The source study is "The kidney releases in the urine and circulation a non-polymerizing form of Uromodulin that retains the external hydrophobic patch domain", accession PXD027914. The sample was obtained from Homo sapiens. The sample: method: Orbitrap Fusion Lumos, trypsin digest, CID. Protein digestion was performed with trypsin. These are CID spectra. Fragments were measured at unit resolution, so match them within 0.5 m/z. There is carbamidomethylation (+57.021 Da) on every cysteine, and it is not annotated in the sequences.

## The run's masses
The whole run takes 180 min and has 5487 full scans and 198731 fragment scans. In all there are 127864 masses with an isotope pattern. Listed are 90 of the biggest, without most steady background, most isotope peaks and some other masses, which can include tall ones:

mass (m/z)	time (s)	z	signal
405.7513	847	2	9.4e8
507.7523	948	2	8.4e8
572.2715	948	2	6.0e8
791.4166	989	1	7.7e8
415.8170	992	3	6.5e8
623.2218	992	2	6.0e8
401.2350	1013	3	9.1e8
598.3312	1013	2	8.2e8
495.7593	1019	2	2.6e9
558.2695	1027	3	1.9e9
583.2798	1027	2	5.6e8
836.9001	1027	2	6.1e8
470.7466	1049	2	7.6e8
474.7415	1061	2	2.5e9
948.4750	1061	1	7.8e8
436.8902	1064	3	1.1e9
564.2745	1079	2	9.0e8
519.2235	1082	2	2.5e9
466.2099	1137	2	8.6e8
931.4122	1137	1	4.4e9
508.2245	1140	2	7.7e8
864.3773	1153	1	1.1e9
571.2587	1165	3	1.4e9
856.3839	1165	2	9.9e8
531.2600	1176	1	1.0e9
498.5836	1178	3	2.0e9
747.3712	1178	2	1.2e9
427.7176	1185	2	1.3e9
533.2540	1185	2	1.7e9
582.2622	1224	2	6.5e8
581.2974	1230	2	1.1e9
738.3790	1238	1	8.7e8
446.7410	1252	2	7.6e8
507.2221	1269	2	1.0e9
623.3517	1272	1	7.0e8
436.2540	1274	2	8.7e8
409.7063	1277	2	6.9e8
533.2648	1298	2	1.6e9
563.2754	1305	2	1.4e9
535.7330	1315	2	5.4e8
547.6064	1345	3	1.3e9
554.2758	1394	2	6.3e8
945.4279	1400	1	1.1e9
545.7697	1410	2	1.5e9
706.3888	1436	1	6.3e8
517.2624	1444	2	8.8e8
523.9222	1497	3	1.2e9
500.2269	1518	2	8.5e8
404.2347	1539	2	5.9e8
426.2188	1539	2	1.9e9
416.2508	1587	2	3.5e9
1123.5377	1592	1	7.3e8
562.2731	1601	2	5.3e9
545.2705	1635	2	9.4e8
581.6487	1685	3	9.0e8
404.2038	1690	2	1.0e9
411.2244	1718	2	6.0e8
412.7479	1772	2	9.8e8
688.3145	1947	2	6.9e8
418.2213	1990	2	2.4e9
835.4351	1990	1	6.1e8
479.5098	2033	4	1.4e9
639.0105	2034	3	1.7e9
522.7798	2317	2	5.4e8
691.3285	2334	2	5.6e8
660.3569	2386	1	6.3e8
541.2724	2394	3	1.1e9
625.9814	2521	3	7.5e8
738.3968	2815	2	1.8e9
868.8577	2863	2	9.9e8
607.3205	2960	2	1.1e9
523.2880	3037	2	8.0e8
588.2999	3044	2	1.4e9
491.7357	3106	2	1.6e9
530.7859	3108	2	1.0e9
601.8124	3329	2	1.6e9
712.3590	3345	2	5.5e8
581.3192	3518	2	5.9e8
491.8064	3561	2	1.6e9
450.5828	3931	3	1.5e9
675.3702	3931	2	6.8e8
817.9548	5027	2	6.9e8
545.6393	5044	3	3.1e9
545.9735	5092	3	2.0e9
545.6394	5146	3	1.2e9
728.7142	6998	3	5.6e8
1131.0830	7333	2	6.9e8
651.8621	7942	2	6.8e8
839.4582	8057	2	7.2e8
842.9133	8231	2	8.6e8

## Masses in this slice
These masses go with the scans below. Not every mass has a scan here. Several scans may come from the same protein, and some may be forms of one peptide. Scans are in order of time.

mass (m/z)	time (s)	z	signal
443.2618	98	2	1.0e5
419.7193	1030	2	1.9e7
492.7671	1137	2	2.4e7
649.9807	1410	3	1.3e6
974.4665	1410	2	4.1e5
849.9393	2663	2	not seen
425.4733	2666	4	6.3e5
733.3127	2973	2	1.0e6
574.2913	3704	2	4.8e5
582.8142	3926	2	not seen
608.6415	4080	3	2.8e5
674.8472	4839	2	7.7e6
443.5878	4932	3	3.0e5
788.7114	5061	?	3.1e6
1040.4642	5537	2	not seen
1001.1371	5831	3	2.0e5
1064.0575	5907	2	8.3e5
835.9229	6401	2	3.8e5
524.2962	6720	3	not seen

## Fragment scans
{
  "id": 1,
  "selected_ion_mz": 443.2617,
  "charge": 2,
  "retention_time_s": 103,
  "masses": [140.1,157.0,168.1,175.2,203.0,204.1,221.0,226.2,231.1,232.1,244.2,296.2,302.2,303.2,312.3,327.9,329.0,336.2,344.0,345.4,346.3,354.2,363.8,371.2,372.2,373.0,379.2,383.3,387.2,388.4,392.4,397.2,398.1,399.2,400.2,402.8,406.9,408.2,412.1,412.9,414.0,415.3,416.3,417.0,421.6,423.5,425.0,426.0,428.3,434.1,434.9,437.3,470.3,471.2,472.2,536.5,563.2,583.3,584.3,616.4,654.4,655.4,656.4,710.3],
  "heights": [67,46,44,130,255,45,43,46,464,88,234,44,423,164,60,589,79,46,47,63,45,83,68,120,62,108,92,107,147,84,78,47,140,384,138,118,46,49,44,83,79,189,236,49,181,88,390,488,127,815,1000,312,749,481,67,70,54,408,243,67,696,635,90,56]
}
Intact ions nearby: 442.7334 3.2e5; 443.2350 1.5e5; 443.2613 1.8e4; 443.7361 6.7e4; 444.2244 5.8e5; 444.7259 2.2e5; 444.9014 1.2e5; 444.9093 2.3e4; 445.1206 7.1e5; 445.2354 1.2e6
Best hit: GALEVLGAR [low]; GVSEPLKR [very low]
The evidence is split between these peptides.
Annotation (top candidate): 434.1: p-H2O 2+, 470.3: b5, 583.3: b6, 416.3: y4, 303.2: y3, 175.2: y1, 371.2: b4, 379.2: y7 2+

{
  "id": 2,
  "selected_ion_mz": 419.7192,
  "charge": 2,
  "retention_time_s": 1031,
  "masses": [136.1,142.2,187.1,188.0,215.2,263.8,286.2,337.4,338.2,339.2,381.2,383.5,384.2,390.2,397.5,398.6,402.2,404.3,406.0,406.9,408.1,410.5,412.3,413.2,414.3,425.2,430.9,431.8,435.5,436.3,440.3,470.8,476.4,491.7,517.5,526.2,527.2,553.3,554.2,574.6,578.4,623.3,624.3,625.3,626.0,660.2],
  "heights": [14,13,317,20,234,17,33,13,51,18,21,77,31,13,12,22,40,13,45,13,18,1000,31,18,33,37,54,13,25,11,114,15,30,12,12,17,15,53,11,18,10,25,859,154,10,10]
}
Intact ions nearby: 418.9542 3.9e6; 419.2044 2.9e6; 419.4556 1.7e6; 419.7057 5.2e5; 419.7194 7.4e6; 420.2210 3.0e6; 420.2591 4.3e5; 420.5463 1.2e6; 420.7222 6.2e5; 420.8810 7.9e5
Best hit: TIAYENK [very low]
From: Galectin-3-binding protein (LGALS3BP, Q08380), if the peptide is right
Annotation: 410.5: p-H2O 2+, 624.3: y5, 187.1: a2, 215.2: b2, 625.3: y5 isotope, 553.3: y4, 286.2: b3, 554.2: y4 isotope

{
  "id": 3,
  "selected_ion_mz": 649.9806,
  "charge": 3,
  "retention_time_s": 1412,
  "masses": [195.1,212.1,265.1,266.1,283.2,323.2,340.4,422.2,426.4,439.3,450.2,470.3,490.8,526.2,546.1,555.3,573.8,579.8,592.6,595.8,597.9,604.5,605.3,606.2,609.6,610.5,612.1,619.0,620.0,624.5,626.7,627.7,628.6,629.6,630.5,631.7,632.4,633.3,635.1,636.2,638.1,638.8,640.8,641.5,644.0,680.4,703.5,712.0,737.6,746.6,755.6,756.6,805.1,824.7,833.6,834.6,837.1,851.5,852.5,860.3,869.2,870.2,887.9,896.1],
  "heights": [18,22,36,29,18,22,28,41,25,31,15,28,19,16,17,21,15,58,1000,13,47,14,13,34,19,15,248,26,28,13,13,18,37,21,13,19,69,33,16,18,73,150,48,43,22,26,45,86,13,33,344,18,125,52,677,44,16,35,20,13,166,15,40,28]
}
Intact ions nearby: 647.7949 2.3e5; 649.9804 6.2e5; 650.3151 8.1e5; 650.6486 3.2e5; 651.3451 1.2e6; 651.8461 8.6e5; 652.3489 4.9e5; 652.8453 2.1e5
Best hit: NPAGVSQGQEEGGGPLGHTR [high]
From: von Willebrand factor A domain-containing protein 7 (VWA7, Q9Y334)
Annotation: 833.6: y17 2+, 755.6: y15 2+, 612.1: y19 3+, 869.2: y18 2+, 638.8: y13-H2O 2+, 805.1: y16 2+, 712.0: y14 2+, 422.2: b5-NH3, 265.1: b3-H2O, 851.5: y9, 439.3: b5, 470.3: y4, 680.4: y6, 323.2: b4-NH3, 212.1: b2, 555.3: y11 2+, 852.5: y9 isotope

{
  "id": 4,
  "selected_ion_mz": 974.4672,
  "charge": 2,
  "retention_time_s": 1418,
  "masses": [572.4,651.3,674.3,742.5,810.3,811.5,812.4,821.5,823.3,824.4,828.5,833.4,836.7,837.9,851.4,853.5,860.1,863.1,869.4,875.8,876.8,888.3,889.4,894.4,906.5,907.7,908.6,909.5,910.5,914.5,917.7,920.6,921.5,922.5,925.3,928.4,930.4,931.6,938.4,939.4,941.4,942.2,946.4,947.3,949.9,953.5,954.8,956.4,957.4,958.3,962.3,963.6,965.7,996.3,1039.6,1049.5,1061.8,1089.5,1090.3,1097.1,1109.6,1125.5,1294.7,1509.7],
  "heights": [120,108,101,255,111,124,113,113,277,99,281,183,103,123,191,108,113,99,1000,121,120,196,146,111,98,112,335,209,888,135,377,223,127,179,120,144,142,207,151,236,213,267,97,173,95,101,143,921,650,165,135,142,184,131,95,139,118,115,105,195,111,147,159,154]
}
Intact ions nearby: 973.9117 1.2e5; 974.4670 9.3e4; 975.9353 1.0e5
Best hit: NPAGVSQGQEEGGGPLGHTR [fairly high]
From: von Willebrand factor A domain-containing protein 7 (VWA7, Q9Y334)
Annotation: 869.4: y18 2+, 917.7: y19 2+, 908.6: y19-H2O 2+, 851.4: y9, 965.7: p-H2O 2+, 833.4: y9-H2O or y17 2+, 1294.7: y13, 1509.7: y15, 1109.6: y11

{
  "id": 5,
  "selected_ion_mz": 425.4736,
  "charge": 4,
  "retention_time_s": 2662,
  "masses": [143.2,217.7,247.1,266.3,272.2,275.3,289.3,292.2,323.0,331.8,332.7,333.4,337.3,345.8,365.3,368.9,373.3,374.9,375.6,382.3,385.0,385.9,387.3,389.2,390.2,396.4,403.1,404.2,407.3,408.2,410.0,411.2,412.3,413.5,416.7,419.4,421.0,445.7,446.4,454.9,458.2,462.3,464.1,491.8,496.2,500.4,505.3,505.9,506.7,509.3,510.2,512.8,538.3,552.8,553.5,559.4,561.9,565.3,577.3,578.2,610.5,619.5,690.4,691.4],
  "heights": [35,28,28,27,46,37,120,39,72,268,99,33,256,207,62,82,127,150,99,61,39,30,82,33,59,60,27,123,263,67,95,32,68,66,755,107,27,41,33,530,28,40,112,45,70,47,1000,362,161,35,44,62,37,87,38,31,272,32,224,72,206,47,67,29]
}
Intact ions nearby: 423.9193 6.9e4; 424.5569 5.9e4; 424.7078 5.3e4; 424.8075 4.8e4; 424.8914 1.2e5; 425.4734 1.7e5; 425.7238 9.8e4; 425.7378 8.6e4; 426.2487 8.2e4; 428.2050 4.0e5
Best hit: YKGLN[Deamidated]LTEDTYKPR [high]
From: Galectin-3-binding protein (LGALS3BP, Q08380)
Annotation: 505.3: y8 2+, 454.9: y7 2+, 561.9: y9 2+, 577.3: b5, 345.8: b6 2+, 610.5: y10-H2O 2+, 289.3: b5 2+, 387.3: b7-H2O 2+, 578.2: b5 isotope, 690.4: b6, 272.2: y2, 462.3: b4, 292.2: b2, 691.4: b6 isotope

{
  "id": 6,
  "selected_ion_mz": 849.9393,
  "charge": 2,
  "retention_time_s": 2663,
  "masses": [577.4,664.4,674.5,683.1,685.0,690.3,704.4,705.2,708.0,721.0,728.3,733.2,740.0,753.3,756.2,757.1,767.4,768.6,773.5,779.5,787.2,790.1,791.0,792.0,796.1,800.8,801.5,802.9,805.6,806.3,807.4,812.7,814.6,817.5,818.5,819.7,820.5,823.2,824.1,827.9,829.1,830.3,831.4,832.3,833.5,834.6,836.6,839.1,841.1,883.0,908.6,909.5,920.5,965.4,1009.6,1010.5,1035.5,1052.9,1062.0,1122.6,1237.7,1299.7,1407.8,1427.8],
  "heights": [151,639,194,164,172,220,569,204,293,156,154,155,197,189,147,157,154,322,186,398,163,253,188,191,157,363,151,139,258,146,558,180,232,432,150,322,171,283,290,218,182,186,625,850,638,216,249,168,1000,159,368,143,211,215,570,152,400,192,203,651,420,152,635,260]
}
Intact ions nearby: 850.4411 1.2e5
Best hit: YKGLN[Deamidated]LTEDTYKPR [high]
From: Galectin-3-binding protein (LGALS3BP, Q08380)
Annotation: 841.1: p-H2O 2+, 1122.6: y9, 664.4: y5, 1407.8: y12, 1009.6: y8, 704.4: y12 2+, 1237.7: y10, 1035.5: b9, 779.5: y6, 908.6: y7, 768.6: y13 2+, 1427.8: b12, 690.3: b6, 920.5: b8, 773.5: b7-H2O, 1010.5: y8 isotope, 1299.7: b11, 577.4: b5, 909.5: y7 isotope

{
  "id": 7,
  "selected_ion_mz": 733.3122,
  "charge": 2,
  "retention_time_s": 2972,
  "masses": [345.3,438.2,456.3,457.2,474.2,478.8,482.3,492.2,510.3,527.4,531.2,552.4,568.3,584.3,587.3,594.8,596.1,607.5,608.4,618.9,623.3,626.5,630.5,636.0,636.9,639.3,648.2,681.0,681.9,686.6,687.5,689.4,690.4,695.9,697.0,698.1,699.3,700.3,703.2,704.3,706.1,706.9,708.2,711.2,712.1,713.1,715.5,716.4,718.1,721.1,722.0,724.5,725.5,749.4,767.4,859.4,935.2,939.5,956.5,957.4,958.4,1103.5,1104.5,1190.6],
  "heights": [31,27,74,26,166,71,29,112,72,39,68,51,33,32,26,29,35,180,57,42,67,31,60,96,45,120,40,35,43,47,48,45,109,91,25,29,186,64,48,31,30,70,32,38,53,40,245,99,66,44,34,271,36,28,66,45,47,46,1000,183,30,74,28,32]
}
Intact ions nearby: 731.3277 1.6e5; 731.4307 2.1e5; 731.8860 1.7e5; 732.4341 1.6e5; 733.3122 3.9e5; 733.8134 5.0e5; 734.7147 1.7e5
Best hit: STSSFPCPAGHFNG [high]
From: Galectin-3-binding protein (LGALS3BP, Q08380)
Annotation: 956.5: y9, 724.5: p-H2O 2+, 699.3: y7, 957.4: y9 isotope, 474.2: y4, 492.2: b5-H2O, 695.9: b13 2+, 1103.5: y10, 456.3: y4-H2O, 510.3: b5, 531.2: y5, 767.4: b7, 700.3: y7 isotope, 939.5: y9-NH3, 859.4: y8, 1190.6: y11, 584.3: y6-H2O, 345.3: b4-H2O, 482.3: a5, 1104.5: y10 isotope

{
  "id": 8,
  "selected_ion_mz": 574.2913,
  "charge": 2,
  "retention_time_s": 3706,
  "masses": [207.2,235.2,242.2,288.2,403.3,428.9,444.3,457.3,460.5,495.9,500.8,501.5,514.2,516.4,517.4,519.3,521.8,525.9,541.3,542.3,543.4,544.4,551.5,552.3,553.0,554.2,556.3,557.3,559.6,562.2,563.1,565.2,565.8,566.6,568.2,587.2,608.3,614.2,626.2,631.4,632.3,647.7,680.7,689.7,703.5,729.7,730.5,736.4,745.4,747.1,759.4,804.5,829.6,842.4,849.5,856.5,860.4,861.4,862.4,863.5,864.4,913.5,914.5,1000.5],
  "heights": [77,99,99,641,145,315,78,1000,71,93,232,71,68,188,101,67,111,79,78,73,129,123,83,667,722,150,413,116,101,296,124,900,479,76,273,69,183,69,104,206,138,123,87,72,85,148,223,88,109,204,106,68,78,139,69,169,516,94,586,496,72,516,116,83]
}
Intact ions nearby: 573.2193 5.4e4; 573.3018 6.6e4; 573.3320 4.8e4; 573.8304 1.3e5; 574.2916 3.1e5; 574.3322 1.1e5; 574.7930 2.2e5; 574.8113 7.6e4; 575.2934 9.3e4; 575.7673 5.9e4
Best hit: FSGPQDLDLR [high]
From: von Willebrand factor A domain-containing protein 7 (VWA7, Q9Y334)
Annotation: 457.3: y8 2+, 565.2: p-H2O 2+, 288.2: y2, 913.5: y8, 860.4: b8, 428.9: y7 2+, 500.8: y9 2+, 631.4: y5, 516.4: y4, 856.5: y7, 403.3: y3, 842.4: b8-H2O, 914.5: y8 isotope, 745.4: b7, 759.4: y6, 235.2: b2, 861.4: b8 isotope, 1000.5: y9, 207.2: a2

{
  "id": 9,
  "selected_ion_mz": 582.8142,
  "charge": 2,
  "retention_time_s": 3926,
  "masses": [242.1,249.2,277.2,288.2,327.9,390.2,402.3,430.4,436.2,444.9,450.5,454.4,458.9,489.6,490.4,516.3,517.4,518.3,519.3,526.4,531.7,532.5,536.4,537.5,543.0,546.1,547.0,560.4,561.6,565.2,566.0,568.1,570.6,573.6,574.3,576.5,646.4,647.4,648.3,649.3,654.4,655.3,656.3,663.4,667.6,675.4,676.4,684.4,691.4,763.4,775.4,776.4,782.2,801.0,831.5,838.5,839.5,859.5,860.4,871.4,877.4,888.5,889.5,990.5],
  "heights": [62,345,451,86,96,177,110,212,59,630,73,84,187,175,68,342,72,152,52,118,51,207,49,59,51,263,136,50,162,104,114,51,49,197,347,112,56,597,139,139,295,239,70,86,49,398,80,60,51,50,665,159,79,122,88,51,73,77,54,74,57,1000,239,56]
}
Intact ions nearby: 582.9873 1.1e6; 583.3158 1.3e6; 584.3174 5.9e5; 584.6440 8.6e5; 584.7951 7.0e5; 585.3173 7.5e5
Best hit: LYLQMNNLR [high]
From: Probable non-functional immunoglobulin heavy variable 3-38 (IGHV3-38, A0A0C4DH36)
Annotation: 888.5: y7, 775.4: y6, 444.9: y7 2+, 647.4: y5, 277.2: b2, 249.2: a2, 516.3: y4, 889.5: y7 isotope, 390.2: b3, 776.4: y6 isotope, 518.3: b4, 648.3: y5 isotope, 526.4: y8 2+, 402.3: y3, 288.2: y2, 859.5: b7-H2O, 871.4: y7-NH3, 517.4: y4 isotope, 490.4: a4, 877.4: b7, 990.5: b8, 519.3: b4 isotope, 763.4: b6

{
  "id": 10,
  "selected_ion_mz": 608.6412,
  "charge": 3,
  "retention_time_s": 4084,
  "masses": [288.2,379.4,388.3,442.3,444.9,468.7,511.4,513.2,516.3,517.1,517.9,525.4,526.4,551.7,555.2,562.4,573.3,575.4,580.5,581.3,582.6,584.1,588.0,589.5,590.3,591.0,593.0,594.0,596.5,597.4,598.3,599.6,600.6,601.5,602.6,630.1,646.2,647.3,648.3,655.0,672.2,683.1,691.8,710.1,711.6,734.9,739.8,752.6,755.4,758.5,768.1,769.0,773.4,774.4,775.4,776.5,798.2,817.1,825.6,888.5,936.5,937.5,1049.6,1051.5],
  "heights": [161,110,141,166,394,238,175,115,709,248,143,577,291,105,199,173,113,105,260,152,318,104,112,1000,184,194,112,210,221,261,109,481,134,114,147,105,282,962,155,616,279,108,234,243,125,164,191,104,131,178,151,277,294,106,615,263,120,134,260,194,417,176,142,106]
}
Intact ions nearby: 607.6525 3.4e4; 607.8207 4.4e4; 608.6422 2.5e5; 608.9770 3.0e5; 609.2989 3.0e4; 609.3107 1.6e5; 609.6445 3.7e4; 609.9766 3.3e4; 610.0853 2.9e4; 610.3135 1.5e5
Against scan 9, the neutral mass is about 659.29 Da heavier. The peaks in common include that scan's y2, y4, y5, y6, y7 and y7 2+. Shifted by that mass: that scan's b2 to 936.5 (b8 here), b3 to 1049.6 (b9 here).
Best hit: DNSKNTLYLQMNNLR [high]
From: Probable non-functional immunoglobulin heavy variable 3-38 (IGHV3-38, A0A0C4DH36)
Annotation: 589.5: b10 2+, 647.3: y5, 516.3: y4, 655.0: b11 2+, 775.4: y6, 525.4: b9 2+, 936.5: b8, 444.9: y7 2+, 582.6: y9 2+, 773.4: b7, 769.0: b13 2+, 776.5: y6 isotope, 825.6: b14 2+, 468.7: b8 2+, 888.5: y7, 937.5: b8 isotope, 288.2: y2, 648.3: y5 isotope, 602.6: p-H2O 3+, 1049.6: b9, 755.4: b7-H2O, 798.2: y13 2+, 774.4: b7 isotope, 1051.5: y8

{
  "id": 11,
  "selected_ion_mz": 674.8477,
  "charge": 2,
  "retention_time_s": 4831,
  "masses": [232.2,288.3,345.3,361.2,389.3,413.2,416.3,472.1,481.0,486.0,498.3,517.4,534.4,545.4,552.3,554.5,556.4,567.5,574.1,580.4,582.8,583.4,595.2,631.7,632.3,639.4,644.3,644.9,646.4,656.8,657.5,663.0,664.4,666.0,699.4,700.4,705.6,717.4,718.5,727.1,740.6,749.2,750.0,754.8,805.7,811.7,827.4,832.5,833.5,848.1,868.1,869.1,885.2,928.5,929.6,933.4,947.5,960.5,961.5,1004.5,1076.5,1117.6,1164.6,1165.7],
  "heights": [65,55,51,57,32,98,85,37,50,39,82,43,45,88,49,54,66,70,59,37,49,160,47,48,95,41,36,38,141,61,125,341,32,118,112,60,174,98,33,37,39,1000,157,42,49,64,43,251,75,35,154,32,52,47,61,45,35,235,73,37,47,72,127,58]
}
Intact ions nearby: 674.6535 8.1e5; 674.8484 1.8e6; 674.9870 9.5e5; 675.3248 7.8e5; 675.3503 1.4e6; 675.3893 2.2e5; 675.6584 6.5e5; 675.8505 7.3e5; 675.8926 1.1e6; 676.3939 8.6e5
Best hit: ALGFENATQ[Deamidated]ALGR [high]
From: Galectin-3-binding protein (LGALS3BP, Q08380)
Annotation: 960.5: y9, 646.4: y6, 1164.6: y11, 666.0: p-H2O 2+, 699.4: y7-H2O, 717.4: y7, 632.3: b6, 545.4: y5, 416.3: y4, 961.5: y9 isotope, 1117.6: b11, 232.2: y2, 1165.7: y11 isotope, 361.2: a4, 345.3: y3, 582.8: y11 2+, 933.4: b9, 639.4: y12 2+, 1004.5: b10, 718.5: y7 isotope, 389.3: b4

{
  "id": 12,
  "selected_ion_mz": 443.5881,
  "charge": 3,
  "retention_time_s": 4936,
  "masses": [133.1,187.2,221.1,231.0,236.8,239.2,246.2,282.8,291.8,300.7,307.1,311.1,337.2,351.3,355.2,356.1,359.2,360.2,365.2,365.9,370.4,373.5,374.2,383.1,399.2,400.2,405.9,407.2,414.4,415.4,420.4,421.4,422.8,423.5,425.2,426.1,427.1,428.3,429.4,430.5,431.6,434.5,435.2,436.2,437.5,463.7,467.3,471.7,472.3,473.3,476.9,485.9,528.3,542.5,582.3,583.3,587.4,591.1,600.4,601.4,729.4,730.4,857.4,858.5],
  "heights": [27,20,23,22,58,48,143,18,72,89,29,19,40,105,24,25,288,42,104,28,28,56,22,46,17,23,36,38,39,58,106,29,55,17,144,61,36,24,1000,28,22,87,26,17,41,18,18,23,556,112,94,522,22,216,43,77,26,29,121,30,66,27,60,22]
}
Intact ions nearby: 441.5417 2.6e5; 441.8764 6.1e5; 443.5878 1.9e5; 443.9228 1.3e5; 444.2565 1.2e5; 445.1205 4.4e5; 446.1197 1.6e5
Best hit: FHTVPFQLLAR [high]
From: Galectin-3-binding protein (LGALS3BP, Q08380)
Annotation: 429.4: b7 2+, 472.3: y4, 485.9: b8 2+, 359.2: y3, 542.5: b9 2+, 246.2: y2, 600.4: y5, 473.3: y4 isotope, 420.4: b7-H2O 2+, 365.2: b6 2+, 476.9: b8-H2O 2+, 300.7: y5 2+, 729.4: b6, 857.4: b7, 422.8: y7 2+, 582.3: b5, 360.2: y3 isotope, 601.4: y5 isotope, 730.4: b6 isotope, 858.5: b7 isotope

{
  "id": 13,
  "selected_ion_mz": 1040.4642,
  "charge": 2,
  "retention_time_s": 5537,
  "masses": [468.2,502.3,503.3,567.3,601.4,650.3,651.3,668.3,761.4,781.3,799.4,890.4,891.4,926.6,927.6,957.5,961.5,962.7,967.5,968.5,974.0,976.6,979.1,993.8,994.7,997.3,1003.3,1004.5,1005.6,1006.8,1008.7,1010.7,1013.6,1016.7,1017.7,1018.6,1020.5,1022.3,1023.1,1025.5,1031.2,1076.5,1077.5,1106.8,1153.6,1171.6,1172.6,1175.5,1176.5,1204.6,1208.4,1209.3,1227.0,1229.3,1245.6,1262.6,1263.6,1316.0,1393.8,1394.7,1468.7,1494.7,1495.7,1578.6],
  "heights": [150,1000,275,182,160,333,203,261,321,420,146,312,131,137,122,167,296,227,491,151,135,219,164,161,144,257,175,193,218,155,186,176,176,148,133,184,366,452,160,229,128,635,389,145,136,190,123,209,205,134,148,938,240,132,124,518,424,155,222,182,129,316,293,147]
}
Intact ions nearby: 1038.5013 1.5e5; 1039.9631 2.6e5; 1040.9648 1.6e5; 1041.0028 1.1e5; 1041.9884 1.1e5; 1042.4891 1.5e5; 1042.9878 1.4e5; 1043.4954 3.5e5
Best hit: EPGSN[Deamidated]VTMSVDAECVPMVR at M+1 [fairly high]
From: Galectin-3-binding protein (LGALS3BP, Q08380)
Annotation: 502.3: y4, 1076.5: y9, 1262.6: y11, 1263.6: y11 isotope, 1077.5: y9 isotope, 761.4: y6, 1494.7: y13, 890.4: y7, 961.5: y8, 1495.7: y13 isotope, 503.3: y4 isotope, 668.3: b7-H2O, 1393.8: y12, 1175.5: y10, 1394.7: y12 isotope, 567.3: b6-H2O, 1003.3: b10, 601.4: y5, 468.2: b5-H2O, 799.4: b8-H2O, 891.4: y7 isotope, 1031.2: p-H2O 2+, 1245.6: y11-NH3

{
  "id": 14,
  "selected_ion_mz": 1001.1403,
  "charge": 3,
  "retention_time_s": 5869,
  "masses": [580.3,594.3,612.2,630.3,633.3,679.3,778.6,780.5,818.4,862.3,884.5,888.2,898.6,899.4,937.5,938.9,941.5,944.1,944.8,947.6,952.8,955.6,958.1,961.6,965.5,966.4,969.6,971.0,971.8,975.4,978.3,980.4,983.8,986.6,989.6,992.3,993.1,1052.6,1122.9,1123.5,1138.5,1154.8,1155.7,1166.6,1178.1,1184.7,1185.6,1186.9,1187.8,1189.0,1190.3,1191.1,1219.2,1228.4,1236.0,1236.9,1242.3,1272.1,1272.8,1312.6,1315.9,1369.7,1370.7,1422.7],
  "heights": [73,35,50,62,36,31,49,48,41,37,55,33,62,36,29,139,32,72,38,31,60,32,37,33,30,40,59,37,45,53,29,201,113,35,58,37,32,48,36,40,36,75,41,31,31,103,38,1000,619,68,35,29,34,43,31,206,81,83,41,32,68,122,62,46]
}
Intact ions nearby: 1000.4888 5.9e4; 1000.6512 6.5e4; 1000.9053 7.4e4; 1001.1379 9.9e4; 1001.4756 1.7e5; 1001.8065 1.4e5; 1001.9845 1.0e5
Best hit: MGPSSAVPGDSM[Oxidation]QLAITGGNEEGFFTTRK [fairly high]
From: Isoform C of Fibulin-1 (FBLN1, P23142-4)
Annotation: 1186.9: y22 2+, 938.9: y27 3+, 1272.1: y24 2+, 630.3: b7, 612.2: b7-H2O

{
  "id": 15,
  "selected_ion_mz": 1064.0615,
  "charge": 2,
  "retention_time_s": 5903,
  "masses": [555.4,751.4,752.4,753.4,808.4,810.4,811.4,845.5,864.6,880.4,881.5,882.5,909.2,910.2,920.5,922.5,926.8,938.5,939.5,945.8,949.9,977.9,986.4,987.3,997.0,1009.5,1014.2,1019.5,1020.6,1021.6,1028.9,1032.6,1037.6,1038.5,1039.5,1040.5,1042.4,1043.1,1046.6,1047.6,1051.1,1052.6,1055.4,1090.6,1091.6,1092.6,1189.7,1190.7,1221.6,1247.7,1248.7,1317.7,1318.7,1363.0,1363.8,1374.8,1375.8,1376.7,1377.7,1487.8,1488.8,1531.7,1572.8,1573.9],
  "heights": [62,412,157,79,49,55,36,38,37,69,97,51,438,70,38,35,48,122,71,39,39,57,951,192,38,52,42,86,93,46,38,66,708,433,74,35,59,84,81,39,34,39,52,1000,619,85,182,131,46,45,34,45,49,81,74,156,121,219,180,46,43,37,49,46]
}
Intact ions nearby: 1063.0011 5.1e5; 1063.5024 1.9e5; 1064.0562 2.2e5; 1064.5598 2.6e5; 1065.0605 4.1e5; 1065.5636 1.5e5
Best hit: GVPEGAELGQVPLEPVGPPER [high]
From: von Willebrand factor A domain-containing protein 7 (VWA7, Q9Y334)
Annotation: 1090.6: y10, 986.4: y19 2+, 1037.6: b11, 1091.6: y10 isotope, 1038.5: b11 isotope, 751.4: y7, 1376.7: b14, 1189.7: y11, 1377.7: b14 isotope, 752.4: y7 isotope, 1374.8: y13, 1190.7: y11 isotope, 938.5: b10, 1375.8: y13 isotope, 1020.6: b11-NH3, 1019.5: b11-H2O, 753.4: b8, 939.5: b10 isotope, 880.4: y8, 555.4: y5, 810.4: b9, 1572.8: b16, 1487.8: y14, 1021.6: b11-NH3 isotope, 1573.9: b16 isotope, 1317.7: y12, 1247.7: b13, 1488.8: y14 isotope, 920.5: b10-H2O, 811.4: b9 isotope, 1248.7: b13 isotope

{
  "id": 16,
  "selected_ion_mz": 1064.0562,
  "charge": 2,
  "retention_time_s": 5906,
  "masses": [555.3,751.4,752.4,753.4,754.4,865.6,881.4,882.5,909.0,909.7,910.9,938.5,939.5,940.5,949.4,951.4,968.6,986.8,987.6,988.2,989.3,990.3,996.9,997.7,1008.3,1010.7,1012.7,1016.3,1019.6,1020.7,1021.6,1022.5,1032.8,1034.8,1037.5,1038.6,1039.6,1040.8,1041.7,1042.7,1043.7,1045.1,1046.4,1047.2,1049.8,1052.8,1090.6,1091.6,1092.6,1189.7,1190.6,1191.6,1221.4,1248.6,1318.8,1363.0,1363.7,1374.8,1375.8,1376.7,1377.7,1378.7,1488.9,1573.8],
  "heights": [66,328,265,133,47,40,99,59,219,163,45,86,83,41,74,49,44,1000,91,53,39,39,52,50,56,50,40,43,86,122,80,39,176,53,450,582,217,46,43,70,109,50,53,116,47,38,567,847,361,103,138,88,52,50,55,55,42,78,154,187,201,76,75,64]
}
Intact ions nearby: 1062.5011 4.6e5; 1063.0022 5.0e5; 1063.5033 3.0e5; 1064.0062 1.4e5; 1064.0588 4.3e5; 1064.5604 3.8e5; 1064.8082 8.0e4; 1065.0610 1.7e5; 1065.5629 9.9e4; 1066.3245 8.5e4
The same precursor as scan 15 and at about the same time. The peaks in common include that scan's b10, b11, b14, y5, y7, y10, y11 and y13.
Best hit: GVPEGAELGQVPLEPVGPPER [fairly high]
From: von Willebrand factor A domain-containing protein 7 (VWA7, Q9Y334)
Annotation: 1090.6: y10, 1037.5: b11, 751.4: y7, 1377.7: b14 isotope, 1376.7: b14, 753.4: b8, 1189.7: y11, 938.5: b10, 1019.6: b11-H2O, 1374.8: y13, 555.3: y5, 754.4: b8 isotope

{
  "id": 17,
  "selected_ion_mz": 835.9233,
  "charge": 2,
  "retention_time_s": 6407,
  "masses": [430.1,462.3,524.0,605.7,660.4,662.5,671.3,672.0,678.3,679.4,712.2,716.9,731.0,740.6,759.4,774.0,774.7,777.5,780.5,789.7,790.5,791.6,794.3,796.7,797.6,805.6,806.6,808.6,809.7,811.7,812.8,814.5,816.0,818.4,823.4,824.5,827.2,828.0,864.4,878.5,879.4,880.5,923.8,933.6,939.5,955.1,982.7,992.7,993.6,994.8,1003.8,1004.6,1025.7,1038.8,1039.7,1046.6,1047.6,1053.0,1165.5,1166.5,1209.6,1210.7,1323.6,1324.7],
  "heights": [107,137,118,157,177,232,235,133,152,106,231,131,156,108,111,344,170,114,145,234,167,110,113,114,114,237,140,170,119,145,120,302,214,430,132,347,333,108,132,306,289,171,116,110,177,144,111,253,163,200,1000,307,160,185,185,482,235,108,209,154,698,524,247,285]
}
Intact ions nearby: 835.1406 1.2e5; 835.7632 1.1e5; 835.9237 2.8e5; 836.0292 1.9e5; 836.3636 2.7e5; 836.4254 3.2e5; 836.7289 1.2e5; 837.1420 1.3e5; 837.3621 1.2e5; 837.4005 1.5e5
Best hit: TFVNPSFSLTSN[Deamidated]LSR [fairly high]
From: von Willebrand factor A domain-containing protein 7 (VWA7, Q9Y334)
Annotation: 1209.6: y11, 1210.7: y11 isotope, 827.2: p-H2O 2+, 878.5: y8, 1323.6: y12, 662.5: y12 2+, 712.2: y13 2+, 660.4: y6-H2O, 1025.7: y9, 678.3: y6, 462.3: b4

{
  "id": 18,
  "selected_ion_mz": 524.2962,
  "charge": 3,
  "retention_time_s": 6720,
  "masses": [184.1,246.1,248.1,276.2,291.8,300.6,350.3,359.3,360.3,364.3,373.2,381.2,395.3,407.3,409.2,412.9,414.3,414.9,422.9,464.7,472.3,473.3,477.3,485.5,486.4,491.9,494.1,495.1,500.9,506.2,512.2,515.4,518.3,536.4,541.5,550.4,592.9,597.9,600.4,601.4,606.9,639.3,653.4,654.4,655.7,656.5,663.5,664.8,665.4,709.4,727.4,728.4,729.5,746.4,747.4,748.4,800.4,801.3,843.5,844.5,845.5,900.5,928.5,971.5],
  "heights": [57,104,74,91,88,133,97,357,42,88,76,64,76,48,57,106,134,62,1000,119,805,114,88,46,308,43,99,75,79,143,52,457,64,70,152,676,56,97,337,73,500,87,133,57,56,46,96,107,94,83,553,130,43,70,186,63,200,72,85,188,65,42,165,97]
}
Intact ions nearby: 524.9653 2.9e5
Compared with scan 12, this peptide measures about 242.12 Da heavier. Recurring here: that scan's y2, y3, y4, y5 and y7 2+. Shifted by that mass, divided by the ion's charge: that scan's b6 to 971.5 (b8 here), b6 2+ to 486.4 (b8 2+ here), b7 2+ to 550.4 (b9 2+ here), b8 2+ to 606.9 (b10 2+ here), b9 2+ to 663.5 (b11 2+ here).
Best hit: LEFHTVPFQLLAR [high]
From: Galectin-3-binding protein (LGALS3BP, Q08380)
Annotation: 422.9: y7 2+, 472.3: y4, 550.4: b9 2+, 727.4: b6, 606.9: b10 2+, 359.3: y3, 600.4: y5, 486.4: b8 2+, 844.5: y7, 747.4: y6, 541.5: b9-H2O 2+, 728.4: b6 isotope, 473.3: y4 isotope, 664.8: y11 2+, 412.9: b7 2+, 246.1: y2, 597.9: b10-H2O 2+, 971.5: b8, 663.5: b11 2+, 477.3: b8-H2O 2+, 364.3: b6 2+, 709.4: b6-H2O, 601.4: y5 isotope, 845.5: y7 isotope, 748.4: y6 isotope, 360.3: y3 isotope

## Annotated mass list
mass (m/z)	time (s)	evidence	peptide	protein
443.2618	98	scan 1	GALEVLGAR (uncertain)	-
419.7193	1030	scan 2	TIAYENK (only a guess)	LGALS3BP, if the peptide is right
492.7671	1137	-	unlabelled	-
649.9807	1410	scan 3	NPAGVSQGQEEGGGPLGHTR	VWA7
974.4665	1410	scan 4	NPAGVSQGQEEGGGPLGHTR	VWA7
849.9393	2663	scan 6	YKGLN[Deamidated]LTEDTYKPR	LGALS3BP
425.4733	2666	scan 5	YKGLN[Deamidated]LTEDTYKPR	LGALS3BP
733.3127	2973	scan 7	STSSFPCPAGHFNG	LGALS3BP
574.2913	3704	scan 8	FSGPQDLDLR	VWA7
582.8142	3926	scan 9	LYLQMNNLR	IGHV3-38
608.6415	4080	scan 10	DNSKNTLYLQMNNLR	IGHV3-38
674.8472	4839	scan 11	ALGFENATQ[Deamidated]ALGR	LGALS3BP
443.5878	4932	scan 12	FHTVPFQLLAR	LGALS3BP
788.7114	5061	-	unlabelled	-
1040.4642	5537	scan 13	EPGSN[Deamidated]VTMSVDAECVPMVR at M+1	LGALS3BP
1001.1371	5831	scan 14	MGPSSAVPGDSM[Oxidation]QLAITGGNEEGFFTTRK	FBLN1
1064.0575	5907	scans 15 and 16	GVPEGAELGQVPLEPVGPPER	VWA7
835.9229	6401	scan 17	TFVNPSFSLTSN[Deamidated]LSR	VWA7
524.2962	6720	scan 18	LEFHTVPFQLLAR	LGALS3BP

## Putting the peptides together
- Scans 3, 4, 8, 15, 16 and 17: 4 peptides of von Willebrand factor A domain-containing protein 7 (VWA7, Q9Y334). These scans cover residues 543-562, 660-680 and 751-775 of its 891 residues.
- Scans 5, 6, 7, 11, 12, 13 and 18: 6 peptides of Galectin-3-binding protein (LGALS3BP, Q08380). These scans cover residues 64-76, 188-206, 381-407 and 555-568 of its 585 residues. Scan 2 may belong here too.
- Scans 9 and 10: 2 peptides of Probable non-functional immunoglobulin heavy variable 3-38 (IGHV3-38, A0A0C4DH36). These scans cover residues 90-104 of its 116 residues.